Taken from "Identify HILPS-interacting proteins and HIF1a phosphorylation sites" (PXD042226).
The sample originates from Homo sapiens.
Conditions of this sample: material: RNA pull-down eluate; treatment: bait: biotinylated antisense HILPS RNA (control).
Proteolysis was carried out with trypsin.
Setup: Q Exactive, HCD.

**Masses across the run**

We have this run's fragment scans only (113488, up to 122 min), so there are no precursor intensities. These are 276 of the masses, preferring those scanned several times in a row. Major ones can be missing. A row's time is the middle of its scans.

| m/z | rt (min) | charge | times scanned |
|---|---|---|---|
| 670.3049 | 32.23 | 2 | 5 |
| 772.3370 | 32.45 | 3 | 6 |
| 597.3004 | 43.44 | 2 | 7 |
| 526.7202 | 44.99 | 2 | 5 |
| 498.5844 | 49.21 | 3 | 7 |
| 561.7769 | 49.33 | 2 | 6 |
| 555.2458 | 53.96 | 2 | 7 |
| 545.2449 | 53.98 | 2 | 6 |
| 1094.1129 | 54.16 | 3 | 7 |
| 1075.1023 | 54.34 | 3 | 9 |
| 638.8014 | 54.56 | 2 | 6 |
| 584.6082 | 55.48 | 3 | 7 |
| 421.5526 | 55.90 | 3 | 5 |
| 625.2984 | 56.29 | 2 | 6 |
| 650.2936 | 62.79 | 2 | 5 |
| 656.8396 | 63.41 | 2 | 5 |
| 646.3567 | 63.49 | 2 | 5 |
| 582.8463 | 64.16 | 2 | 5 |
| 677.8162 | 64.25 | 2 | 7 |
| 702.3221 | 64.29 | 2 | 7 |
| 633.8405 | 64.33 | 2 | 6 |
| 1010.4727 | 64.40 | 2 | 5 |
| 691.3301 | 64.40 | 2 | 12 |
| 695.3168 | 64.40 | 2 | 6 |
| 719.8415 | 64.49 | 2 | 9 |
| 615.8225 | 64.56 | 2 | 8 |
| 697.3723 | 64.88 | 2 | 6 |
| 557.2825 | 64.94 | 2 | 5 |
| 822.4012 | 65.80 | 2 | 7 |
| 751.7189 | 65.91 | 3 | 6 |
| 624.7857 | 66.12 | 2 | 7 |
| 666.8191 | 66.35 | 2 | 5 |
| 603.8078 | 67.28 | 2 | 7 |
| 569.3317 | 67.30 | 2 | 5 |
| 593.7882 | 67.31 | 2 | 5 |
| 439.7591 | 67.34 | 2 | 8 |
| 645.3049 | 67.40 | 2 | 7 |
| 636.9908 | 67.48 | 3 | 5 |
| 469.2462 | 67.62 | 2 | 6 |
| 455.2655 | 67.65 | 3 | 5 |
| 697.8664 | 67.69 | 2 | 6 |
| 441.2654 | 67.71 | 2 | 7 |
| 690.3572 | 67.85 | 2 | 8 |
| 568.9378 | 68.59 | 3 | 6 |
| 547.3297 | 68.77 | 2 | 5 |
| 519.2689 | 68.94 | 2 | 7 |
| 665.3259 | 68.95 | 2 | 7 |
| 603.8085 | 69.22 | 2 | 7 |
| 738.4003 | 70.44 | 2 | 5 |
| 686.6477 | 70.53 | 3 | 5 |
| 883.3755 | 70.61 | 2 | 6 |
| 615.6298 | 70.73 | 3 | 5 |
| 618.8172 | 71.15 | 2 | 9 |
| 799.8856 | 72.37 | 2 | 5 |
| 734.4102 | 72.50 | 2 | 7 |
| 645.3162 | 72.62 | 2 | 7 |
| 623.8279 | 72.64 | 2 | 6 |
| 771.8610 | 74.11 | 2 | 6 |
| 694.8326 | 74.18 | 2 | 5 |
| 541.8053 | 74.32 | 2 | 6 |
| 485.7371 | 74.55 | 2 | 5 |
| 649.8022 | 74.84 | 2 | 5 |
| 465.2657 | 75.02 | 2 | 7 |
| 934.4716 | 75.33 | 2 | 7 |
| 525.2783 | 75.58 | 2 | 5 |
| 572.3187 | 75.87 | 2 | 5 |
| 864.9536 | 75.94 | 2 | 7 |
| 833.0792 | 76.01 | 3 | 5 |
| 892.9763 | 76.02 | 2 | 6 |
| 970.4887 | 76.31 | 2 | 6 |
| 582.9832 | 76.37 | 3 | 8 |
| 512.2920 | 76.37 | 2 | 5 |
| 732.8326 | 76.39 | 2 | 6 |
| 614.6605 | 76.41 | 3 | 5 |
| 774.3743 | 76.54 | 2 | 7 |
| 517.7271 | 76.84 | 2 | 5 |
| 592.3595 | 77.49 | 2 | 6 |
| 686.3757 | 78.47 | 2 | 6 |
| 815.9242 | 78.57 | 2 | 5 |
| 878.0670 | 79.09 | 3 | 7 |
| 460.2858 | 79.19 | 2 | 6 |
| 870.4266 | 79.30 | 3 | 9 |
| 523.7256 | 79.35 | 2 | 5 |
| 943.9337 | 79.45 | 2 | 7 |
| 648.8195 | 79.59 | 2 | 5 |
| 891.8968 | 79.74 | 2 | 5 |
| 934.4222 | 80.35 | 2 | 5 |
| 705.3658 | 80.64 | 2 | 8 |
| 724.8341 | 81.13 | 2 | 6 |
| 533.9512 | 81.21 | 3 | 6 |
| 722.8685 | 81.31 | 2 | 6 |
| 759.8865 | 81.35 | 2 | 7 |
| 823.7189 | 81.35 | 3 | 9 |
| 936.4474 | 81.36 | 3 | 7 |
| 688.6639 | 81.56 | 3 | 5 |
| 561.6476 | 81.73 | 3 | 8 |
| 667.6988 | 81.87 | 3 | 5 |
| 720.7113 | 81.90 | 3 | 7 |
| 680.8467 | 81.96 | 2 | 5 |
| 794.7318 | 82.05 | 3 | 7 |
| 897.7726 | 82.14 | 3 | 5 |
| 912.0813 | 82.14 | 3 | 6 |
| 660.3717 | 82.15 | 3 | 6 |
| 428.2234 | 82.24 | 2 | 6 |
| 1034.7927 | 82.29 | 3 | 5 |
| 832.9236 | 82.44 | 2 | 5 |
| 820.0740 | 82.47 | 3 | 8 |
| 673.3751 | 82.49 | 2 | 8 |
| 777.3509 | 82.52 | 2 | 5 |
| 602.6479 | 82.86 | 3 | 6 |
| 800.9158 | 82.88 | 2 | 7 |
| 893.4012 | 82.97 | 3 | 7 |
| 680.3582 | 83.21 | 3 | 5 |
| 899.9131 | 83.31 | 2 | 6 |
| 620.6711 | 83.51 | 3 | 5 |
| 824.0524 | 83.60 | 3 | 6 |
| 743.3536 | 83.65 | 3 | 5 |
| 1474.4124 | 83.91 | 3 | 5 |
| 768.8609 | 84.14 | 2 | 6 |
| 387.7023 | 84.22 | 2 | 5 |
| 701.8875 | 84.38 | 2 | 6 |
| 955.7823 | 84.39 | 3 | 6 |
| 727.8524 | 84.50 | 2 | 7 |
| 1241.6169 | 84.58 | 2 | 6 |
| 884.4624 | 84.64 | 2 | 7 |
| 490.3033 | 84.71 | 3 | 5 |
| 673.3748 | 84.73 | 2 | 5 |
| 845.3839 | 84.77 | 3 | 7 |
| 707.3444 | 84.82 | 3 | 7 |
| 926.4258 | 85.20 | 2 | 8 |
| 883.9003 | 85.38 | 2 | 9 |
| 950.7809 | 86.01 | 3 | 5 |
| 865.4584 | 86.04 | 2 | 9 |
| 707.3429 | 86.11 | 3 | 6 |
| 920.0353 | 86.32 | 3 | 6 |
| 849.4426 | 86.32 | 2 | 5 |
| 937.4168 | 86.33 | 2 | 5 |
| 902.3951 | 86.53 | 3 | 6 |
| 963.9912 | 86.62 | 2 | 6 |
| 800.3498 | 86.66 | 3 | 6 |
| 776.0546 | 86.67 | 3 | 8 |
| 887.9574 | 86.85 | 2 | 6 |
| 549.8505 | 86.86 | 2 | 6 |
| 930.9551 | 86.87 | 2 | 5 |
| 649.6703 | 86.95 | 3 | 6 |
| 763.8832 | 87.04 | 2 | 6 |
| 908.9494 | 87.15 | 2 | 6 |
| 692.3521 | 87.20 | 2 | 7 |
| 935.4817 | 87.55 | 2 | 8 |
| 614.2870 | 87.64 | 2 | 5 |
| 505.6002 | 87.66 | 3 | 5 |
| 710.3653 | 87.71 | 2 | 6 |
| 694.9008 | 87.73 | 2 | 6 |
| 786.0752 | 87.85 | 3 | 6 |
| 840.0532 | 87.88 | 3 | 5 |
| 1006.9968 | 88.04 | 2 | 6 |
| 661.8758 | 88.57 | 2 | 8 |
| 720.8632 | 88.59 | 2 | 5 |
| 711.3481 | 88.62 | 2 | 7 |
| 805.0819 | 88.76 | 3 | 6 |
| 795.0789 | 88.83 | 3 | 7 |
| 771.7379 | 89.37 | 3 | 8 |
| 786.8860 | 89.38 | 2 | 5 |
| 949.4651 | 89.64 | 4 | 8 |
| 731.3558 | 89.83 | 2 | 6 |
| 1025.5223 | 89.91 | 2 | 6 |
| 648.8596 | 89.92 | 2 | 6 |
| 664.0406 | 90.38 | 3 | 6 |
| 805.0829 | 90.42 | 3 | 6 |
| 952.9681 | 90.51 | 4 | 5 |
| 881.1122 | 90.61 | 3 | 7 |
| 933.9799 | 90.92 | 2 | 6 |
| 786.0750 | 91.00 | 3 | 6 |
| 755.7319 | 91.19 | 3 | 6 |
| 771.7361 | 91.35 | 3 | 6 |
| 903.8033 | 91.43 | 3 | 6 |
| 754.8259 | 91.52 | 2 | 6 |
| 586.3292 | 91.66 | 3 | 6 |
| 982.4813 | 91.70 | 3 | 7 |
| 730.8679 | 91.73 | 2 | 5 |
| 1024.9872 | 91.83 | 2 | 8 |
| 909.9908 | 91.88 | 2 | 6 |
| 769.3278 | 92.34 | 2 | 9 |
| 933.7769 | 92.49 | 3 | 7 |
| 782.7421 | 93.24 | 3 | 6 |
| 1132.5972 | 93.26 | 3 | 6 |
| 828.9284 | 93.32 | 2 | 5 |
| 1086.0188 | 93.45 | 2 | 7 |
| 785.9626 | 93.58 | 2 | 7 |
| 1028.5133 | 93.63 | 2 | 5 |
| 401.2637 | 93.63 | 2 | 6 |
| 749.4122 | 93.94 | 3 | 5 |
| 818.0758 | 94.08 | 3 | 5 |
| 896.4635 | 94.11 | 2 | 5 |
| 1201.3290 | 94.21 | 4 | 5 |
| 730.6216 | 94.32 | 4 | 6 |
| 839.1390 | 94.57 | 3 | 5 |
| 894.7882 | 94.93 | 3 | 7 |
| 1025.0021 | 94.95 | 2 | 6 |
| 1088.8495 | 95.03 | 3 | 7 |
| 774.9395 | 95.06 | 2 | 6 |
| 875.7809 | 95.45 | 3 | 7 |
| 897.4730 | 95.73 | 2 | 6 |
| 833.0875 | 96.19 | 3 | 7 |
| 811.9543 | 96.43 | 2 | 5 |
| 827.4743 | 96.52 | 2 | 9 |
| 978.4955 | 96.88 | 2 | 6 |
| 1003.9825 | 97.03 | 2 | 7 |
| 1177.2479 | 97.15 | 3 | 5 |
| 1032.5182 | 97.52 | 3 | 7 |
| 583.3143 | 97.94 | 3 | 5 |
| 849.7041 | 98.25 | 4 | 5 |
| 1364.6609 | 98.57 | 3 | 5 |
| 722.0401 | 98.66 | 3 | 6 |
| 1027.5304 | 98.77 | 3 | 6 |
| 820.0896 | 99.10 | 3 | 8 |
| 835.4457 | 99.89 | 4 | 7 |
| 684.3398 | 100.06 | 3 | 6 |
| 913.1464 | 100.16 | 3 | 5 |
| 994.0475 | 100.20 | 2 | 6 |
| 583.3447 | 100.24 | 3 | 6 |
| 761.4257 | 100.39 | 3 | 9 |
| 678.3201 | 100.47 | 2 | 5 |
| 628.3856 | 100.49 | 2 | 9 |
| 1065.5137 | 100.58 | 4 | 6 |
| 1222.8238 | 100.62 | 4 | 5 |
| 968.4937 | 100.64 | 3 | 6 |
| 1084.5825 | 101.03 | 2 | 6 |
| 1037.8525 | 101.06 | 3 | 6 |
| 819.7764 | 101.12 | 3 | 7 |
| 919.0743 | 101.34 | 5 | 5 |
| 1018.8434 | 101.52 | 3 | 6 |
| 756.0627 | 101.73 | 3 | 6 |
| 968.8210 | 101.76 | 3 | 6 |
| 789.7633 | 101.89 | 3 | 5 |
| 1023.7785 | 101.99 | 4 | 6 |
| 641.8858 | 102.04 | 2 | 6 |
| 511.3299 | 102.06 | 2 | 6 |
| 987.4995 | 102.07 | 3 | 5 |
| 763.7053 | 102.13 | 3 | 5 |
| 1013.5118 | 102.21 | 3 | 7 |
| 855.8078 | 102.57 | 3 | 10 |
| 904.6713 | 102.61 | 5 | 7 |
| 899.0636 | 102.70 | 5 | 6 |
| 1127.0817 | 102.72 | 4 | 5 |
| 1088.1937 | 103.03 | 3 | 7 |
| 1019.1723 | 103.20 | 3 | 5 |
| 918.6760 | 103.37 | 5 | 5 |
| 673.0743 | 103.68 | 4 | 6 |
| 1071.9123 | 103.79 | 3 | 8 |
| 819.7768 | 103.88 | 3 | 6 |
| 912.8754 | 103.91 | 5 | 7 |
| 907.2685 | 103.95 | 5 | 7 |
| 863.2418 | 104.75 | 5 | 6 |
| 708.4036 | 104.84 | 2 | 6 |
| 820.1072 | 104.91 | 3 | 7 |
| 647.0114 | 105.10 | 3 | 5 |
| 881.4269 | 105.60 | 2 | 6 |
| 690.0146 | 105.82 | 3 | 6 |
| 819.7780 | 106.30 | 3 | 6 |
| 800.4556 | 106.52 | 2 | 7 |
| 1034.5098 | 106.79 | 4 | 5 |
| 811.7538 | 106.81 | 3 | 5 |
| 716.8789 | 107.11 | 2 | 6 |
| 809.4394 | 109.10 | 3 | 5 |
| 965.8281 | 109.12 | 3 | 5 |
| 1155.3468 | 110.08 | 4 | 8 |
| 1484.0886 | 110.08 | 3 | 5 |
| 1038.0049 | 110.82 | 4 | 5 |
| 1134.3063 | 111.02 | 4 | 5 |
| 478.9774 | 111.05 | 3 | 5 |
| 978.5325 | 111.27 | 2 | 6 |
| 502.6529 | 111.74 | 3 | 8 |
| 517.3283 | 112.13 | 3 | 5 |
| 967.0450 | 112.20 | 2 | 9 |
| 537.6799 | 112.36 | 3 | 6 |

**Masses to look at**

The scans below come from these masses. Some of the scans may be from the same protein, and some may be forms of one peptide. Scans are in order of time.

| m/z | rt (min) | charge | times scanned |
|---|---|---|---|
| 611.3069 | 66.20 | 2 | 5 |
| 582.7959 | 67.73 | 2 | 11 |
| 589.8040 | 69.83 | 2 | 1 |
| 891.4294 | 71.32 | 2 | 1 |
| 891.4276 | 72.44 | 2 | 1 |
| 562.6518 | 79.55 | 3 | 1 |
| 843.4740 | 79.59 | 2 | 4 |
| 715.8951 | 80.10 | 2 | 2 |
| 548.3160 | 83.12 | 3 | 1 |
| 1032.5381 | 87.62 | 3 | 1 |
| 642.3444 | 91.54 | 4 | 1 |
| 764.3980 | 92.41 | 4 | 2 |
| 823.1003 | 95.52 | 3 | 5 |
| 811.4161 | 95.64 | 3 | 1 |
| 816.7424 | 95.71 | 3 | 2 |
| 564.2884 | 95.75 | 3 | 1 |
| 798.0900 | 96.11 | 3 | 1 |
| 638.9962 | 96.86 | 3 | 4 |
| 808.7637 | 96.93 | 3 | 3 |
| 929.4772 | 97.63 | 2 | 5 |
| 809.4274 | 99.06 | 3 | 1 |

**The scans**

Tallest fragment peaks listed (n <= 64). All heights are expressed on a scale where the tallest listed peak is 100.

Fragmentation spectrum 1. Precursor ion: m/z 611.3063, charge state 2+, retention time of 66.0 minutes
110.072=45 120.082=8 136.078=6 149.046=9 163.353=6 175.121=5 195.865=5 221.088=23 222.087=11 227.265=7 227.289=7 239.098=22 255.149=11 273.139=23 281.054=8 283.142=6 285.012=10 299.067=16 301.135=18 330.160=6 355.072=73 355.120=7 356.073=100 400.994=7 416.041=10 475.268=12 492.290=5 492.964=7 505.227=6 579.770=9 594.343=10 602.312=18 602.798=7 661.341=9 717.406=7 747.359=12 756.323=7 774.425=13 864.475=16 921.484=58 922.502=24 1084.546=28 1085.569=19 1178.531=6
Peak labels: 175.121 y1+ | 475.268 y4+ | 661.341 y5+ | 774.425 y6+ | 921.484 y7+ | 1084.546 y8+ | 301.135 b2+ | 747.359 b5+ | 273.139 a2+ | 602.312 prec-H2O++ | 602.798 prec-NH3++ | 110.072 imm(H) | 120.082 imm(F) | 136.078 imm(Y)
Peptide matches: {"HYFIE[Carbamidomethyl]VNSR": 0.75}
From: Pyruvate carboxylase, mitochondrial (PC, P11498), if the peptide is right

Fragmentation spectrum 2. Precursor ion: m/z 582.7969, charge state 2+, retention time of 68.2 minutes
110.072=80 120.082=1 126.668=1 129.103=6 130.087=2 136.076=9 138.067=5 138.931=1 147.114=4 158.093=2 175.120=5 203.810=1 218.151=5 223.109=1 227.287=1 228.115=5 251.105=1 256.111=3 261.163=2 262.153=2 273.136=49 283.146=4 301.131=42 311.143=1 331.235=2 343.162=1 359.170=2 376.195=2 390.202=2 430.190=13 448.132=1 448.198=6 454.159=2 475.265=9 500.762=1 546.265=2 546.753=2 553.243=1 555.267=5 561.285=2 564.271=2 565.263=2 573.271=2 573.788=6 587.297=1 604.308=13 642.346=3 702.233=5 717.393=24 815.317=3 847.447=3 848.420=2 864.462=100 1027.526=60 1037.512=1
Peak labels: 175.120 y1+ | 262.153 y2+ | 376.195 y3+ | 475.265 y4+ | 604.308 y5+ | 717.393 y6+ | 864.462 y7+ | 1027.526 y8+ | 301.131 b2+ | 448.198 b3+ | 561.285 b4+ | 158.093 y1-NH3+ | 359.170 y3-NH3+ | 430.190 b3-H2O+ | 273.136 a2+ | 573.788 prec-H2O++ | 261.163 int(FI) | 283.146 int(YF-CO) | 311.143 int(YF) | 343.162 int(EVN) | 390.202 int(FIE) | 110.072 imm(H) | 120.082 imm(F) | 136.076 imm(Y)
Peptide matches: {"HYFIEVNSR": 0.99}
From: Pyruvate carboxylase, mitochondrial (PC, P11498)

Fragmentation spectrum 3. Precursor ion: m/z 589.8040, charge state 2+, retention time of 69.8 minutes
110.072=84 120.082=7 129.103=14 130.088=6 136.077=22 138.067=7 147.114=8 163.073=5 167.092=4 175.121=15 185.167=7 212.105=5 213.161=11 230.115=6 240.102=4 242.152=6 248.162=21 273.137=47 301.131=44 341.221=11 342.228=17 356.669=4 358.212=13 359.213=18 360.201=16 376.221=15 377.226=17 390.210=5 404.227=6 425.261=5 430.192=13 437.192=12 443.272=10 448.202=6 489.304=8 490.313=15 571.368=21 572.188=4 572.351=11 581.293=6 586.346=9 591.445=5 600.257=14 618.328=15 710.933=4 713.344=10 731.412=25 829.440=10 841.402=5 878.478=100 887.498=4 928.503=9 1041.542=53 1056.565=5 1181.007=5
Relative to scan 2, this peptide measures about 14.01 Da heavier. Shared peaks include that scan's b2+, b3+ and y1+. Shifted by that mass: that scan's y5+ to 618.328, y6+ to 731.412, y7+ to 878.478, y8+ to 1041.542.
Peak labels: 175.121 y1+ | 618.328 y5+ | 731.412 y6+ | 878.478 y7+ | 1041.542 y8+ | 301.131 b2+ | 448.202 b3+ | 430.192 b3-H2O+ | 273.137 a2+ | 581.293 prec-NH3++ | 110.072 imm(H) | 120.082 imm(F) | 136.077 imm(Y)
Peptide matches: {"HYFIE[Methyl]VNSR": 0.70}
From: Pyruvate carboxylase, mitochondrial (PC, P11498), if the peptide is right

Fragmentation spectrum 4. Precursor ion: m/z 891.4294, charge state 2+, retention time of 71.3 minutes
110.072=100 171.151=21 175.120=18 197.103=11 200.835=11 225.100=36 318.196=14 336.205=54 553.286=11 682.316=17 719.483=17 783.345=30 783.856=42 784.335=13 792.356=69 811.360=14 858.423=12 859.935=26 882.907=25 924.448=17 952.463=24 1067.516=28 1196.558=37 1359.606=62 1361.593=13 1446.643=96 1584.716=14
Peak labels: 175.120 y1+ | 682.316 y5+ | 811.360 y6+ | 924.448 y7+ | 1067.516 y8+ | 1196.558 y9+ | 1359.606 y10+ | 1446.643 y11+ | 792.356 y12++ | 336.205 b3+ | 783.345 y12-H2O++ | 783.856 y12-NH3++ | 318.196 b3-H2O+ | 171.151 a2+ | 882.907 prec-NH3++ | 197.103 int(HS-CO) | 225.100 int(HS) | 110.072 imm(H)
Peptide matches: {"VVHSYEE[Methyl]LEENYTR": 0.85, "VVHSYE[Methyl]ELEENYTR": 0.05}
From: Pyruvate carboxylase, mitochondrial (PC, P11498)

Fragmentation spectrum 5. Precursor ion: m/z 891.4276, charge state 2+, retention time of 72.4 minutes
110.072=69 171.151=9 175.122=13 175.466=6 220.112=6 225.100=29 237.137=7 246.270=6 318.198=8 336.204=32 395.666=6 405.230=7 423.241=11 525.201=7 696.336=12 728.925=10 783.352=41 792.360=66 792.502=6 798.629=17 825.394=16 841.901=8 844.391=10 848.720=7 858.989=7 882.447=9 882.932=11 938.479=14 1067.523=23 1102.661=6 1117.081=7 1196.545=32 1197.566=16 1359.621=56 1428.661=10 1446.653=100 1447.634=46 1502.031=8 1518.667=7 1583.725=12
Same precursor as scan 4. A modification may sit on another residue here, which would move the fragments between the two sites. Recurring here: scan 4's b3+, y1+, y8+, y9+, y10+, y11+ and y12++.
Peak labels: 175.122 y1+ | 696.336 y5+ | 825.394 y6+ | 938.479 y7+ | 1067.523 y8+ | 1196.545 y9+ | 1359.621 y10+ | 1446.653 y11+ | 1583.725 y12+ | 792.360 y12++ | 841.901 y13++ | 336.204 b3+ | 423.241 b4+ | 844.391 b7+ | 1428.661 y11-H2O+ | 783.352 y12-H2O++ | 318.198 b3-H2O+ | 405.230 b4-H2O+ | 171.151 a2+ | 882.932 prec-NH3++ | 225.100 int(HS) | 237.137 int(VH) | 110.072 imm(H)
Peptide matches: {"VVHSYEELEE[Methyl]NYTR": 0.80}
From: Pyruvate carboxylase, mitochondrial (PC, P11498), if the peptide is right

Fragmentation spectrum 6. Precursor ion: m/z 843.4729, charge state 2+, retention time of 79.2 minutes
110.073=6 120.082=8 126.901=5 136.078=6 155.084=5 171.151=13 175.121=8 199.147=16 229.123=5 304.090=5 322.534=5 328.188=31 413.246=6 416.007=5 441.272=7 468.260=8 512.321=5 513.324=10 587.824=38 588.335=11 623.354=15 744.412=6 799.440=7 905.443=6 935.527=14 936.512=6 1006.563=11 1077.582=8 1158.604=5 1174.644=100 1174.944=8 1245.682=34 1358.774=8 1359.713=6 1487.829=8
Peak labels: 175.121 y1+ | 513.324 y4+ | 935.527 y7+ | 468.260 y7++ | 1006.563 y8+ | 1077.582 y9+ | 1174.644 y10+ | 587.824 y10++ | 1245.682 y11+ | 623.354 y11++ | 1358.774 y12+ | 1487.829 y13+ | 744.412 y13++ | 199.147 b2+ | 328.188 b3+ | 441.272 b4+ | 512.321 b5+ | 171.151 a2+ | 229.123 int(VE) | 413.246 int(VEIA) | 110.073 imm(H)
Peptide matches: {"VVEIAPAAH[Carbamidomethyl]LDPQLR": 0.50, "VVEIAPAAHLD[Carbamidomethyl]PQLR": 0.25}
From: Pyruvate carboxylase, mitochondrial (PC, P11498), if the peptide is right

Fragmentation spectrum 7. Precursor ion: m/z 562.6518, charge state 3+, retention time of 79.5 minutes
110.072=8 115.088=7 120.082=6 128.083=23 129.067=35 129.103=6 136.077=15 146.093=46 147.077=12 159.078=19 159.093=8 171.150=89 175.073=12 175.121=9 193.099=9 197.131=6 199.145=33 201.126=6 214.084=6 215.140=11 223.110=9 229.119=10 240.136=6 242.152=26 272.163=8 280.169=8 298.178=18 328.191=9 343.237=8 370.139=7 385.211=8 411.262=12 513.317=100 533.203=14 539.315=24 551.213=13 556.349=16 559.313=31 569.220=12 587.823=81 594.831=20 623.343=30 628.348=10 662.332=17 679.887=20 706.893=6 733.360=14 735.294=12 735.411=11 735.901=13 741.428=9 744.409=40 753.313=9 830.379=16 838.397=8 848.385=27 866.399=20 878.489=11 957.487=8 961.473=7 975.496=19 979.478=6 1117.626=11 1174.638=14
Peak labels: 175.121 y1+ | 513.317 y4+ | 628.348 y5+ | 741.428 y6+ | 1174.638 y10+ | 587.823 y10++ | 623.343 y11++ | 679.887 y12++ | 744.409 y13++ | 199.145 b2+ | 328.191 b3+ | 735.411 y13-H2O++ | 735.901 y13-NH3++ | 171.150 a2+ | 201.126 int(VE-CO) | 229.119 int(VE) | 240.136 int(APA) | 242.152 int(QL) | 662.332 int(PAAH[Carbamidomethyl]LD) | 110.072 imm(H)
Peptide matches: {"VVEIAPAAH[Carbamidomethyl]LDPQLR": 0.35}
From: Pyruvate carboxylase, mitochondrial (PC, P11498), if the peptide is right

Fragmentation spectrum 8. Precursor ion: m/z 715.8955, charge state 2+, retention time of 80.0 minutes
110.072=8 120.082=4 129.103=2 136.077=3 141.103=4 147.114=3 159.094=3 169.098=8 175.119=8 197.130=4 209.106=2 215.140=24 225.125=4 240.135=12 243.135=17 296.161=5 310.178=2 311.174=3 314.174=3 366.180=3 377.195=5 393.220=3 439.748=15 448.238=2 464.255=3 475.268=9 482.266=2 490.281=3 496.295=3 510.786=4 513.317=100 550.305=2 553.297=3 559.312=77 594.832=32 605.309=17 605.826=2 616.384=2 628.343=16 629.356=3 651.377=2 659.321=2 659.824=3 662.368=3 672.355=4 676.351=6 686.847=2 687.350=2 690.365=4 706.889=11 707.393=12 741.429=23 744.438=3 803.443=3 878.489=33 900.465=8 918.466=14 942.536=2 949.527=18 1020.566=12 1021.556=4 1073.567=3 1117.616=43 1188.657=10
Peak labels: 175.119 y1+ | 513.317 y4+ | 628.343 y5+ | 741.429 y6+ | 878.489 y7+ | 439.748 y7++ | 949.527 y8+ | 475.268 y8++ | 1020.566 y9+ | 510.786 y9++ | 1117.616 y10+ | 559.312 y10++ | 1188.657 y11+ | 594.832 y11++ | 651.377 y12++ | 243.135 b2+ | 314.174 b3+ | 482.266 b5+ | 553.297 b6+ | 690.365 b7+ | 803.443 b8+ | 918.466 b9+ | 496.295 y4-NH3+ | 550.305 y10-H2O++ | 225.125 b2-H2O+ | 296.161 b3-H2O+ | 393.220 b4-H2O+ | 464.255 b5-H2O+ | 672.355 b7-H2O+ | 900.465 b9-H2O+ | 215.140 a2+ | 662.368 a7+ | 706.889 prec-H2O++ | 141.103 int(AP-CO) | 169.098 int(AP) | 209.106 int(AH) | 240.135 int(APA) | 311.174 int(APAA) | 366.180 int(HLD) | 377.195 int(PAAH) | 490.281 int(PAAHL) | 605.309 int(PAAHLD) | 110.072 imm(H) | 707.393 prec-H2O++ M+1
Peptide matches: {"EIAPAAHLDPQLR": 0.99}
From: Pyruvate carboxylase, mitochondrial (PC, P11498)

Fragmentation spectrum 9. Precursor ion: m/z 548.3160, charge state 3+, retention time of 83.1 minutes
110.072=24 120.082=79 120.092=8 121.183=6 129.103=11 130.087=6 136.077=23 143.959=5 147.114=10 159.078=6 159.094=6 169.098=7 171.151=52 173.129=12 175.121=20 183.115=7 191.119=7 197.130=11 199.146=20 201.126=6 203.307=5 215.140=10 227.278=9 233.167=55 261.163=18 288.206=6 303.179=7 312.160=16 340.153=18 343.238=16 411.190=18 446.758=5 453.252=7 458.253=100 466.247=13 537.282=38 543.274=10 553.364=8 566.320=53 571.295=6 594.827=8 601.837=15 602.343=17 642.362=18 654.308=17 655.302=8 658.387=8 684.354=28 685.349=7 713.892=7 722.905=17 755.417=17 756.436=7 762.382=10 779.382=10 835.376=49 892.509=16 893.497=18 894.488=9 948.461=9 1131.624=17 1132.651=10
Peak labels: no assignments
Peptide matches: not identified

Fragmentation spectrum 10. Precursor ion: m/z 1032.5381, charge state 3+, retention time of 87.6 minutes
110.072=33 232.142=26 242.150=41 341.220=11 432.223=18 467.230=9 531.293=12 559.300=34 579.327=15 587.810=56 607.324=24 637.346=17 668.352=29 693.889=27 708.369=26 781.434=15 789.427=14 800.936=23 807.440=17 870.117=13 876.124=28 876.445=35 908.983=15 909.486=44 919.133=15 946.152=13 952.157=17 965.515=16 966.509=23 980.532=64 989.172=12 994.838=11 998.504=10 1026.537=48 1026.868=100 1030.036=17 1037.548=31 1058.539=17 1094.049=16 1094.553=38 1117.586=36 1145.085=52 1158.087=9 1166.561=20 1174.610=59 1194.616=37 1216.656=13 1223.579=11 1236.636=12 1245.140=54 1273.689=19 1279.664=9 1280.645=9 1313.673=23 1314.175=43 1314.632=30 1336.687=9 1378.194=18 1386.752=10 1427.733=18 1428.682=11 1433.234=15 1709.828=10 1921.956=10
Peak labels: 232.142 y2+ | 432.223 y4+ | 531.293 y5+ | 668.352 y6+ | 781.434 y7+ | 909.486 y8+ | 980.532 y9+ | 1174.610 y10+ | 587.810 y10++ | 1273.689 y11+ | 637.346 y11++ | 1386.752 y12+ | 693.889 y12++ | 800.936 y14++ | 908.983 y16++ | 965.515 y17++ | 1030.036 y18++ | 1094.553 y19++ | 1145.085 y20++ | 1194.616 y21++ | 1245.140 y22++ | 1313.673 y23++ | 1378.194 y24++ | 919.133 y24+++ | 1427.733 y25++ | 952.157 y25+++ | 994.838 y26+++ | 242.150 b2+ | 341.220 b3+ | 607.324 b5+ | 708.369 b6+ | 807.440 b7+ | 1166.561 b10+ | 1279.664 b11+ | 1709.828 b15+ | 1058.539 b18++ | 1094.049 b19++ | 1158.087 b20++ | 1236.636 y22-NH3++ | 789.427 b7-H2O+ | 579.327 a5+ | 1026.537 prec-H2O+++ | 1026.868 prec-NH3+++ | 467.230 int(VEHT) | 110.072 imm(H) | 1314.175 y23++ M+1
Peptide matches: {"LQVEHTVTEEITDVDLVH[Carbamidomethyl]AQIHVAEGR": 0.75}
From: Pyruvate carboxylase, mitochondrial (PC, P11498), if the peptide is right

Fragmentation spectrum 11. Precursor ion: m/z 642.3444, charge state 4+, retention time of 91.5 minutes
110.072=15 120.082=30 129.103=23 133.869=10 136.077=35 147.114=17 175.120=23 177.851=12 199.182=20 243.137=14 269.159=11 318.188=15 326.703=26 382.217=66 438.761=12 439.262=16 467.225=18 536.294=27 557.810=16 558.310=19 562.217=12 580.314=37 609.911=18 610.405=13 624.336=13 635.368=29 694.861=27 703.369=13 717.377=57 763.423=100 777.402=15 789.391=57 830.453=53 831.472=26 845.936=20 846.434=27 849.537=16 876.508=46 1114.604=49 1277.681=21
Peak labels: 175.120 y1+ | 467.225 y3+ | 580.314 y4+ | 717.377 y5+ | 830.453 y6+ | 1114.604 y9+ | 557.810 y9++ | 1277.681 y10+ | 703.369 y11++ | 789.391 y13++ | 845.936 y14++ | 536.294 b4+ | 635.368 b5+ | 318.188 b5++ | 763.423 b6+ | 382.217 b6++ | 876.508 b7+ | 438.761 b7++ | 694.861 y11-NH3++ | 243.137 int(IE) | 110.072 imm(H) | 136.077 imm(Y) | 558.310 y9++ M+1 | 846.434 y14++ M+1
Peptide matches: {"RHIEVQILGDQYGNILHLYER": 0.99}
From: Pyruvate carboxylase, mitochondrial (PC, P11498)

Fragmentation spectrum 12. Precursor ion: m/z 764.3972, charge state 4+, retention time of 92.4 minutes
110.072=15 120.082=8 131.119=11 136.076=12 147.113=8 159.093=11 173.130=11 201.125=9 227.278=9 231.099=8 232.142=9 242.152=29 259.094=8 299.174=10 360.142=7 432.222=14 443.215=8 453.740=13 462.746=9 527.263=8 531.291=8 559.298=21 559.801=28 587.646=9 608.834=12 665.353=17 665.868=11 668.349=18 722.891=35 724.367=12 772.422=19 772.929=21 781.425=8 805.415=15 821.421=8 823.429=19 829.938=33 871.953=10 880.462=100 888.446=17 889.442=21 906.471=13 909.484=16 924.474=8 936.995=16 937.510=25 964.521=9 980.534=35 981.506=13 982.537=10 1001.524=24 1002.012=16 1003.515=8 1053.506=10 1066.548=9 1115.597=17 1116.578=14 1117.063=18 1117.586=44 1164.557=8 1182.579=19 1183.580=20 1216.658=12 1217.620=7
Peak labels: 232.142 y2+ | 432.222 y4+ | 531.291 y5+ | 668.349 y6+ | 781.425 y7+ | 909.484 y8+ | 980.534 y9+ | 1117.586 y10+ | 559.298 y10++ | 1216.658 y11+ | 608.834 y11++ | 722.891 y13++ | 772.422 y14++ | 829.938 y15++ | 880.462 y16++ | 936.995 y17++ | 1001.524 y18++ | 1116.578 y20++ | 242.152 b2+ | 724.367 b6+ | 823.429 b7+ | 924.474 b8+ | 462.746 b8++ | 1053.506 b9+ | 527.263 b9++ | 1182.579 b10+ | 821.421 y15-NH3++ | 871.953 y16-NH3++ | 805.415 b7-H2O+ | 906.471 b8-H2O+ | 453.740 b8-H2O++ | 1164.557 b10-H2O+ | 173.130 int(TV-CO) | 201.125 int(TV) | 231.099 int(TE) | 259.094 int(EE) | 360.142 int(TEE) | 443.215 int(DVDL) | 110.072 imm(H) | 559.801 y10++ M+1 | 772.929 y14++ M+1 | 1183.580 b10+ M+1
Peptide matches: {"LQVEH[Oxidation]TVTEEITDVDLVHAQIHVAEGR": 0.70}
From: Pyruvate carboxylase, mitochondrial (PC, P11498), if the peptide is right

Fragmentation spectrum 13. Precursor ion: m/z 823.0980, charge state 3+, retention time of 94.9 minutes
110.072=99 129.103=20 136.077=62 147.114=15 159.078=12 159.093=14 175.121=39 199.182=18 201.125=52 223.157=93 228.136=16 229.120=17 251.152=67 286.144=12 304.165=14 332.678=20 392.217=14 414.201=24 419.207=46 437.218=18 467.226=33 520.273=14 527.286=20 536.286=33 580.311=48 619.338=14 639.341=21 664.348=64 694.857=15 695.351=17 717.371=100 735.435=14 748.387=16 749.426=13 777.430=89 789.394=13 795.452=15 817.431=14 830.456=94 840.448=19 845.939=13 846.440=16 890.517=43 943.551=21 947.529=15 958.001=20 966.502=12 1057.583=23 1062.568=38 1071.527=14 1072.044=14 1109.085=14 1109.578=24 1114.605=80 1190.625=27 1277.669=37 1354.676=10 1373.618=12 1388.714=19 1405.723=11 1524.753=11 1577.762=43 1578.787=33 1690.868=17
Compared with scan 11, the neutral mass is about 99.08 Da lighter. Recurring here: that scan's y3+, y4+, y5+, y6+, y9+, y10+, y13++ and y14++. Shifted by that mass, divided by the ion's charge: scan 11's b4+ to 437.218 (b3+ here), b5+ to 536.286 (b4+ here), b6+ to 664.348 (b5+ here), b6++ to 332.678 (b5++ here), b7+ to 777.430 (b6+ here).
Peak labels: 175.121 y1+ | 304.165 y2+ | 467.226 y3+ | 580.311 y4+ | 717.371 y5+ | 830.456 y6+ | 943.551 y7+ | 1057.583 y8+ | 1114.605 y9+ | 1277.669 y10+ | 639.341 y10++ | 1405.723 y11+ | 1577.762 y13+ | 789.394 y13++ | 1690.868 y14+ | 845.939 y14++ | 966.502 y16++ | 1109.085 y18++ | 251.152 b2+ | 437.218 b3+ | 536.286 b4+ | 664.348 b5+ | 332.678 b5++ | 777.430 b6+ | 890.517 b7+ | 947.529 b8+ | 1062.568 b9+ | 1190.625 b10+ | 1524.753 b13+ | 1388.714 y11-NH3+ | 694.857 y11-NH3++ | 958.001 y16-NH3++ | 419.207 b3-H2O+ | 223.157 a2+ | 817.431 prec-NH3+++ | 228.136 int(VQ) | 286.144 int(E[Carbamidomethyl]V) | 414.201 int(E[Carbamidomethyl]VQ) | 527.286 int(IE[Carbamidomethyl]VQ) | 110.072 imm(H) | 136.077 imm(Y) | 846.440 y14++ M+1 | 1109.578 y18++ M+1
Peptide matches: {"HIE[Carbamidomethyl]VQILGDQYGNILHLYER": 0.90}
From: Pyruvate carboxylase, mitochondrial (PC, P11498)

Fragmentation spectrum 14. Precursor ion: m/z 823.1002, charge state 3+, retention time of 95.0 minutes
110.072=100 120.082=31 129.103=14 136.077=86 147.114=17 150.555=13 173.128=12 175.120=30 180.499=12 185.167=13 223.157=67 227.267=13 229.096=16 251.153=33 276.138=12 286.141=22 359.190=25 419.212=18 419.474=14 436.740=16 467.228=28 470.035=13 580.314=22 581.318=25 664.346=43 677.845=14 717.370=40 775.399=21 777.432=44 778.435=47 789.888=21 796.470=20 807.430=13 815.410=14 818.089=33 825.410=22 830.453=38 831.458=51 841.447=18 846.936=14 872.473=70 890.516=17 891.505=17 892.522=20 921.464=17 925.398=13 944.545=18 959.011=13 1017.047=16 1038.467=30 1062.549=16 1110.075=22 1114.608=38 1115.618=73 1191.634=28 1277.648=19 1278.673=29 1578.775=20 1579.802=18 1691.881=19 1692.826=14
Same precursor as scan 13 and at about the same time. The peaks in common include scan 13's b6+, b7+, y1+, y3+, y4+, y5+, y6+ and y9+.
Peak labels: 175.120 y1+ | 467.228 y3+ | 580.314 y4+ | 717.370 y5+ | 359.190 y5++ | 830.453 y6+ | 1114.608 y9+ | 251.153 b2+ | 664.346 b5+ | 777.432 b6+ | 890.516 b7+ | 223.157 a2+ | 286.141 int(LGD) | 110.072 imm(H) | 136.077 imm(Y)
Peptide matches: {"HIE[Carbamidomethyl]VQILGDQYGNILHLYER": 0.70}
From: Pyruvate carboxylase, mitochondrial (PC, P11498), if the peptide is right

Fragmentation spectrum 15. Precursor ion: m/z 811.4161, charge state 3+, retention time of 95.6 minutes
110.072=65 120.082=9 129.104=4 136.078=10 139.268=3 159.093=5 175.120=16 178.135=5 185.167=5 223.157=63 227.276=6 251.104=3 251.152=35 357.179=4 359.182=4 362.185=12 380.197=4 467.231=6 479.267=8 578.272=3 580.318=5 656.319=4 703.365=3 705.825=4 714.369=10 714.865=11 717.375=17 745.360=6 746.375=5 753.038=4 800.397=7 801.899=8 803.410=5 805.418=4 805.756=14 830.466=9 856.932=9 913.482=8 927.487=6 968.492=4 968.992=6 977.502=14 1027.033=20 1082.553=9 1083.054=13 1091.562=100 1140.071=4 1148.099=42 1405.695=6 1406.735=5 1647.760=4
Relative to scan 13, the neutral mass is about 35.05 Da lighter. Shared peaks include scan 13's b2+, y1+, y3+, y4+, y5+ and y6+. Moved by the same mass, divided by the ion's charge: that scan's y18++ to 1091.562.
Peak labels: 175.120 y1+ | 467.231 y3+ | 580.318 y4+ | 717.375 y5+ | 359.182 y5++ | 830.466 y6+ | 703.365 y11++ | 800.397 y13++ | 856.932 y14++ | 913.482 y15++ | 977.502 y16++ | 1027.033 y17++ | 1091.562 y18++ | 1148.099 y19++ | 251.152 b2+ | 380.197 b3+ | 479.267 b4+ | 745.360 b13++ | 801.899 b14++ | 968.492 y16-H2O++ | 968.992 y16-NH3++ | 1082.553 y18-H2O++ | 1083.054 y18-NH3++ | 362.185 b3-H2O+ | 223.157 a2+ | 805.418 prec-H2O+++ | 805.756 prec-NH3+++ | 357.179 int(EVQ) | 110.072 imm(H) | 136.078 imm(Y)
Peptide matches: {"HIEVQILGDQYGNILHLYER with a sodium ion in place of a proton (+21.982 Da) (unlocalised)": 0.90}
From: Pyruvate carboxylase, mitochondrial (PC, P11498)

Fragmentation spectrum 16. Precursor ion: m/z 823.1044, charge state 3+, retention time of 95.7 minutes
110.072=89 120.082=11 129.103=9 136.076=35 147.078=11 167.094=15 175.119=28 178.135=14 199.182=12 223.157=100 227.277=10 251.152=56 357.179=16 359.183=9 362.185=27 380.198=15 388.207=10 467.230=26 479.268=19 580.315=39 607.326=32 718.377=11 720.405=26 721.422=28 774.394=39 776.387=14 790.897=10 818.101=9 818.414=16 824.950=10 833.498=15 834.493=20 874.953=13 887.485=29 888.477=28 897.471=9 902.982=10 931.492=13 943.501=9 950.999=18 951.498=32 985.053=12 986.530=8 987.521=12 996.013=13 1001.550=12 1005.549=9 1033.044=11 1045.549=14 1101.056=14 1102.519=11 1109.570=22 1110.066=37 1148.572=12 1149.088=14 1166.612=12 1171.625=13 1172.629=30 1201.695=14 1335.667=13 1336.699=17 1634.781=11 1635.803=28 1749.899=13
The same precursor as scan 13. A modification may sit on another residue here, which would move the fragments between the two sites. Recurring here: scan 13's b2+, y1+, y3+ and y4+.
Peak labels: 175.119 y1+ | 467.230 y3+ | 580.315 y4+ | 774.394 y5+ | 887.485 y6+ | 1171.625 y9+ | 1634.781 y13+ | 251.152 b2+ | 380.198 b3+ | 479.268 b4+ | 607.326 b5+ | 720.405 b6+ | 833.498 b7+ | 1005.549 b9+ | 362.185 b3-H2O+ | 987.521 b9-H2O+ | 1335.667 b12-H2O+ | 223.157 a2+ | 357.179 int(EVQ) | 110.072 imm(H) | 136.076 imm(Y)
Peptide matches: {"HIEVQILGDQYGNILH[Carbamidomethyl]LYER": 0.75}
From: Pyruvate carboxylase, mitochondrial (PC, P11498), if the peptide is right

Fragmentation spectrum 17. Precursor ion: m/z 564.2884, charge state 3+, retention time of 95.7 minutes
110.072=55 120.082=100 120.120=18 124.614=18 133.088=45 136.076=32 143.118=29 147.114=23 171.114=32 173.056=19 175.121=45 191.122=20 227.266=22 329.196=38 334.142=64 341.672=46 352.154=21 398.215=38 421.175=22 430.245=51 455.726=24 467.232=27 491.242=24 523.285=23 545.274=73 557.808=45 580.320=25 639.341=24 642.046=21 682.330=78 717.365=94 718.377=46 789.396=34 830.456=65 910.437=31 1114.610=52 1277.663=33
Compared with scan 13, this peptide measures about 776.43 Da lighter. Shared peaks include that scan's y1+, y3+, y4+, y6+, y9+, y10+, y10++ and y13++.
Peak labels: 175.121 y1+ | 467.232 y3+ | 580.320 y4+ | 830.456 y6+ | 1114.610 y9+ | 557.808 y9++ | 1277.663 y10+ | 639.341 y10++ | 789.396 y13++ | 171.114 b2+ | 143.118 a2+ | 173.056 int(GD) | 110.072 imm(H) | 136.076 imm(Y)
Peptide matches: {"LGDQYGNILHLYER": 0.90}
From: Pyruvate carboxylase, mitochondrial (PC, P11498)

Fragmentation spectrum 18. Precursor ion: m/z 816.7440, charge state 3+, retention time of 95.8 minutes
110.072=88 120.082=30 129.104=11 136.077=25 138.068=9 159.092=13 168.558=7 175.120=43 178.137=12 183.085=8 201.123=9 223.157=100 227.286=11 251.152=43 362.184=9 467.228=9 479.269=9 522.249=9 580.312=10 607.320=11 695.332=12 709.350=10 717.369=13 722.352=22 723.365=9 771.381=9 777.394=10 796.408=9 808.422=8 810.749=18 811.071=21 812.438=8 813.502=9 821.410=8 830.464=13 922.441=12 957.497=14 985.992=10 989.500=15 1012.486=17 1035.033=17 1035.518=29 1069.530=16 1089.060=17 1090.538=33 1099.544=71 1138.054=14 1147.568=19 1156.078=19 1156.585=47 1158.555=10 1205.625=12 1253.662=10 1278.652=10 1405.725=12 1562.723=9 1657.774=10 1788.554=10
Compared with scan 13, this peptide measures about 19.06 Da lighter. The peaks in common include that scan's b2+, y1+, y3+, y4+, y5+, y6+ and y11+. Moved by the same mass, divided by the ion's charge: that scan's y18++ to 1099.544.
Peak labels: 175.120 y1+ | 467.228 y3+ | 580.312 y4+ | 717.369 y5+ | 830.464 y6+ | 1405.725 y11+ | 1035.033 y17++ | 1099.544 y18++ | 1156.078 y19++ | 251.152 b2+ | 479.269 b4+ | 607.320 b5+ | 522.249 b9++ | 812.438 y6-H2O+ | 1090.538 y18-H2O++ | 1147.568 y19-NH3++ | 362.184 b3-H2O+ | 223.157 a2+ | 810.749 prec-H2O+++ | 811.071 prec-NH3+++ | 110.072 imm(H) | 136.077 imm(Y) | 1156.585 y19++ M+1
Peptide matches: {"HIEVQILGDQYGNILHLYER, carrying a potassium ion in place of a proton (+37.956 Da) at an undetermined site": 0.90}
From: Pyruvate carboxylase, mitochondrial (PC, P11498)

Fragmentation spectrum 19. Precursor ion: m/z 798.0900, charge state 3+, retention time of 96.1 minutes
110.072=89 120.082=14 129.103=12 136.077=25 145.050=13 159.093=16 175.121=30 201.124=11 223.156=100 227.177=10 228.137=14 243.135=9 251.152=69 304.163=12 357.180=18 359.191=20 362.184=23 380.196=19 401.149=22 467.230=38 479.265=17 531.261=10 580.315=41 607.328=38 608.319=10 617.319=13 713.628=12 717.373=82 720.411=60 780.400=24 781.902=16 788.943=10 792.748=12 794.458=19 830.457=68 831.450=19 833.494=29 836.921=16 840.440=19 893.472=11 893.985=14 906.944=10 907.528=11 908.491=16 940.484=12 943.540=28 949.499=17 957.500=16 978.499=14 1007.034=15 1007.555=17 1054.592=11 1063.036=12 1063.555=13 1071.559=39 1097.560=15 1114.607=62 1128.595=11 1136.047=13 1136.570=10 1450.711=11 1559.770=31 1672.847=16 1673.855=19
Compared with scan 13, this peptide measures about 75.02 Da lighter. The peaks in common include scan 13's y1+, y2+, y3+, y4+, y5+, y6+, y7+ and y9+. Shifted by that mass, divided by the ion's charge: scan 13's y18++ to 1071.559.
Peak labels: 175.121 y1+ | 304.163 y2+ | 467.230 y3+ | 580.315 y4+ | 717.373 y5+ | 359.191 y5++ | 830.457 y6+ | 943.540 y7+ | 1114.607 y9+ | 1559.770 y13+ | 780.400 y13++ | 1672.847 y14+ | 836.921 y14++ | 893.472 y15++ | 957.500 y16++ | 1007.034 y17++ | 1071.559 y18++ | 251.152 b2+ | 380.196 b3+ | 479.265 b4+ | 607.328 b5+ | 720.411 b6+ | 833.494 b7+ | 781.902 b14++ | 1063.036 y18-NH3++ | 362.184 b3-H2O+ | 223.156 a2+ | 227.177 int(IL) | 228.137 int(VQ) | 243.135 int(IE) | 357.180 int(EVQ) | 110.072 imm(H) | 136.077 imm(Y) | 1673.855 y14+ M+1
Peptide matches: {"HIEVQILGD[Dehydrated]QYGNILHLYER": 0.85}
From: Pyruvate carboxylase, mitochondrial (PC, P11498)

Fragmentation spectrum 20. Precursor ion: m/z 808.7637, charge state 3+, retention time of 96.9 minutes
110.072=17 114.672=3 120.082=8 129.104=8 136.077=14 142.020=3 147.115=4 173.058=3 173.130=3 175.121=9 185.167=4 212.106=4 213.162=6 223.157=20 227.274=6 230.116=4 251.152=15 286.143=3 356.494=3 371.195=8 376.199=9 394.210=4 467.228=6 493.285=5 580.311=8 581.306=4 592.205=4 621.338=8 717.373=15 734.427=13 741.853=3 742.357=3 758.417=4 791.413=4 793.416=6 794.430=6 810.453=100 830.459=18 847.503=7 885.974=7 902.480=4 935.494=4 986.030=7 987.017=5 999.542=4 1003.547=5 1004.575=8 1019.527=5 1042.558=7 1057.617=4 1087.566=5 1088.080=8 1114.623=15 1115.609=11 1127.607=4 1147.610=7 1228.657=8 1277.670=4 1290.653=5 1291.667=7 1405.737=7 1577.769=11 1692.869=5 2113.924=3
Against scan 13, this peptide measures about 43.00 Da lighter. Recurring here: scan 13's y3+, y4+, y5+, y6+, y9+, y10+, y11+ and y13+. Moved by the same mass: that scan's b3+ to 394.210, b4+ to 493.285, b5+ to 621.338, b6+ to 734.427, b7+ to 847.503.
Peak labels: 175.121 y1+ | 467.228 y3+ | 580.311 y4+ | 717.373 y5+ | 830.459 y6+ | 1114.623 y9+ | 1277.670 y10+ | 1405.737 y11+ | 1577.769 y13+ | 902.480 y15++ | 1087.566 y18++ | 251.152 b2+ | 394.210 b3+ | 493.285 b4+ | 621.338 b5+ | 734.427 b6+ | 847.503 b7+ | 1147.610 b10+ | 376.199 b3-H2O+ | 223.157 a2+ | 286.143 int(LGD) | 371.195 int(E[Methyl]VQ) | 110.072 imm(H) | 136.077 imm(Y)
Peptide matches: {"HIE[Methyl]VQILGDQYGNILHLYER": 0.90}
From: Pyruvate carboxylase, mitochondrial (PC, P11498)

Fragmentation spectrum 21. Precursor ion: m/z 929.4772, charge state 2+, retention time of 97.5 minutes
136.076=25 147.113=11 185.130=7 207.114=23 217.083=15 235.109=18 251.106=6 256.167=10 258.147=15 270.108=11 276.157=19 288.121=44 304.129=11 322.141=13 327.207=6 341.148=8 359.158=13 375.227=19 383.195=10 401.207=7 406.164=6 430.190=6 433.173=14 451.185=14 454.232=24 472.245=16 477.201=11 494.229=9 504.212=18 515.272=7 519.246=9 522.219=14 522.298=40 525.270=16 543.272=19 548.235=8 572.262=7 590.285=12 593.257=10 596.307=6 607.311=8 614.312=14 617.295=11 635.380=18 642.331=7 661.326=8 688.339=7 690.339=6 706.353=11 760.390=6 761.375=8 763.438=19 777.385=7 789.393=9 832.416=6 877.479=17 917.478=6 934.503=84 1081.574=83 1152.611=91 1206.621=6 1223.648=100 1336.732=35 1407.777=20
Peak labels: 147.113 y1+ | 276.157 y2+ | 375.227 y3+ | 522.298 y4+ | 635.380 y5+ | 763.438 y7+ | 877.479 y8+ | 934.503 y9+ | 1081.574 y10+ | 1152.611 y11+ | 1223.648 y12+ | 1336.732 y13+ | 1407.777 y14+ | 235.109 b2+ | 322.141 b3+ | 451.185 b4+ | 522.219 b5+ | 777.385 b8+ | 258.147 y2-H2O+ | 917.478 y9-NH3+ | 1206.621 y12-NH3+ | 760.390 y15-NH3++ | 304.129 b3-H2O+ | 433.173 b4-H2O+ | 504.212 b5-H2O+ | 617.295 b6-H2O+ | 688.339 b7-H2O+ | 207.114 a2+ | 494.229 a5+ | 185.130 int(AL) | 217.083 int(SE) | 251.106 int(YS) | 256.167 int(ALA) | 270.108 int(SEA-H2O) | 288.121 int(SEA) | 327.207 int(ALAA) | 401.207 int(SEAL) | 136.076 imm(Y)
Peptide matches: {"AYSEALAAFGNGALFVEK": 0.99}
From: Pyruvate carboxylase, mitochondrial (PC, P11498)

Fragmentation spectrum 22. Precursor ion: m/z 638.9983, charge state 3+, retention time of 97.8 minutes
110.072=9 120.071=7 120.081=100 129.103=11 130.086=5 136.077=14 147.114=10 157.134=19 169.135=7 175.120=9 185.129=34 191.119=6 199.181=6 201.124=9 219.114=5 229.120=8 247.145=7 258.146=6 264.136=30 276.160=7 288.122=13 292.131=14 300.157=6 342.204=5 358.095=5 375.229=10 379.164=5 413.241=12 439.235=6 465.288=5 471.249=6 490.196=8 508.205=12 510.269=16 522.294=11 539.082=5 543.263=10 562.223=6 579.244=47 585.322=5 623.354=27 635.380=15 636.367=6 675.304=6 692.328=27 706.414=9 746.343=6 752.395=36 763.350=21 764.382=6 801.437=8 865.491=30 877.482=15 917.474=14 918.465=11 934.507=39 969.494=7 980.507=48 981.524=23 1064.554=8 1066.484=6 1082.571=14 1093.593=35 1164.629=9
Compared with scan 21, the neutral mass is about 57.03 Da heavier. Shared peaks include that scan's y1+, y2+, y3+, y4+, y5+, y8+ and y9+. Moved by the same mass: scan 21's b3+ to 379.164, b4+ to 508.205, b5+ to 579.244.
Peak labels: 147.114 y1+ | 276.160 y2+ | 375.229 y3+ | 522.294 y4+ | 635.380 y5+ | 706.414 y6+ | 877.482 y8+ | 934.507 y9+ | 292.131 b2+ | 379.164 b3+ | 508.205 b4+ | 579.244 b5+ | 692.328 b6+ | 129.103 y1-H2O+ | 130.086 y1-NH3+ | 258.146 y2-H2O+ | 917.474 y9-NH3+ | 1064.554 y10-NH3+ | 490.196 b4-H2O+ | 264.136 a2+ | 157.134 int(AL-CO) | 185.129 int(AL) | 191.119 int(AF-CO) | 201.124 int(VE-CO) | 219.114 int(AF) | 229.120 int(VE) | 247.145 int(FV) | 288.122 int(SEA) | 120.081 imm(F) | 136.077 imm(Y)
Peptide matches: {"[Carbamidomethyl]-AYSEALAAFGNGALFVEK": 0.70}
From: Pyruvate carboxylase, mitochondrial (PC, P11498), if the peptide is right

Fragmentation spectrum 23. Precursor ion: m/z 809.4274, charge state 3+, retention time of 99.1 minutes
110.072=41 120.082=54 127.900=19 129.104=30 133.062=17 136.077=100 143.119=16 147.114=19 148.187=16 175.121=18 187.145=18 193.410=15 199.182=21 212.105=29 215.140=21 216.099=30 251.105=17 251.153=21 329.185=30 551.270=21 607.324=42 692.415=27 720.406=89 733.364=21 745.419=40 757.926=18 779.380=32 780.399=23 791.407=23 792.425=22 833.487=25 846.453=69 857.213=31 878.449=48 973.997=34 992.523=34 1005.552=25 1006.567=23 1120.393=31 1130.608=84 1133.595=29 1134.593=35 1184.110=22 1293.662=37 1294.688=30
Relative to scan 18, this peptide measures about 21.95 Da lighter. Recurring here: that scan's b2+, b5+ and y1+.
Peak labels: 175.121 y1+ | 733.364 y5+ | 846.453 y6+ | 1130.608 y9+ | 1293.662 y10+ | 251.153 b2+ | 607.324 b5+ | 720.406 b6+ | 833.487 b7+ | 1005.552 b9+ | 1133.595 b10+ | 692.415 a6+ | 110.072 imm(H) | 136.077 imm(Y) | 1134.593 b10+ M+1
Peptide matches: {"HIEVQILGDQYGNILH[Oxidation]LYER": 0.70}
From: Pyruvate carboxylase, mitochondrial (PC, P11498), if the peptide is right

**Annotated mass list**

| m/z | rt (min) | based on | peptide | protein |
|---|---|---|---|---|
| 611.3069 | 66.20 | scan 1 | HYFIE[Carbamidomethyl]VNSR (uncertain) | PC, if the peptide is right |
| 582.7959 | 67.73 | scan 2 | HYFIEVNSR | PC |
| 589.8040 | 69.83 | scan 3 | HYFIE[Methyl]VNSR (uncertain) | PC, if the peptide is right |
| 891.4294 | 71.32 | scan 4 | VVHSYEE[Methyl]LEENYTR (site uncertain) | PC |
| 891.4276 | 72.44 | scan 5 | VVHSYEELEE[Methyl]NYTR (uncertain) | PC, if the peptide is right |
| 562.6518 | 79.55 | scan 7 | VVEIAPAAH[Carbamidomethyl]LDPQLR (only a guess) | PC, if the peptide is right |
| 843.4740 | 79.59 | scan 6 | VVEIAPAAH[Carbamidomethyl]LDPQLR (uncertain) | PC, if the peptide is right |
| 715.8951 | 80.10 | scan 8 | EIAPAAHLDPQLR | PC |
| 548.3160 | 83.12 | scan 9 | not assigned | - |
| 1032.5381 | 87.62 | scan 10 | LQVEHTVTEEITDVDLVH[Carbamidomethyl]AQIHVAEGR (uncertain) | PC, if the peptide is right |
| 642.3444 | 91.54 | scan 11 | RHIEVQILGDQYGNILHLYER | PC |
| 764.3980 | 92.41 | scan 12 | LQVEH[Oxidation]TVTEEITDVDLVHAQIHVAEGR (uncertain) | PC, if the peptide is right |
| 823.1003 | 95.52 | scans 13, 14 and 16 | HIE[Carbamidomethyl]VQILGDQYGNILHLYER | PC |
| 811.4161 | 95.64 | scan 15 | HIEVQILGDQYGNILHLYER and a sodium ion in place of a proton (+21.982 Da), position not fixed by the fragments | PC |
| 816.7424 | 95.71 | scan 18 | HIEVQILGDQYGNILHLYER with a potassium ion in place of a proton (+37.956 Da) (unlocalised) | PC |
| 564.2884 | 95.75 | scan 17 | LGDQYGNILHLYER | PC |
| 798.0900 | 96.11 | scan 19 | HIEVQILGD[Dehydrated]QYGNILHLYER | PC |
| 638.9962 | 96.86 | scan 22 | [Carbamidomethyl]-AYSEALAAFGNGALFVEK (uncertain) | PC, if the peptide is right |
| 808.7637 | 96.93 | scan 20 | HIE[Methyl]VQILGDQYGNILHLYER | PC |
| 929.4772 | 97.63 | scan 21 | AYSEALAAFGNGALFVEK | PC |
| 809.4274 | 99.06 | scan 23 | HIEVQILGDQYGNILH[Oxidation]LYER (uncertain) | PC, if the peptide is right |

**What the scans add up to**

- Scans 2, 4, 8, 11, 13, 15, 17, 18, 19, 20 and 21: 7 peptides of Pyruvate carboxylase, mitochondrial (PC, P11498). These scans cover residues 206-237, 243-263, 276-288 and 320-328 of its 1178 residues. Scans 1, 3, 5, 6, 7, 10, 12, 14, 16, 22 and 23 may belong here too.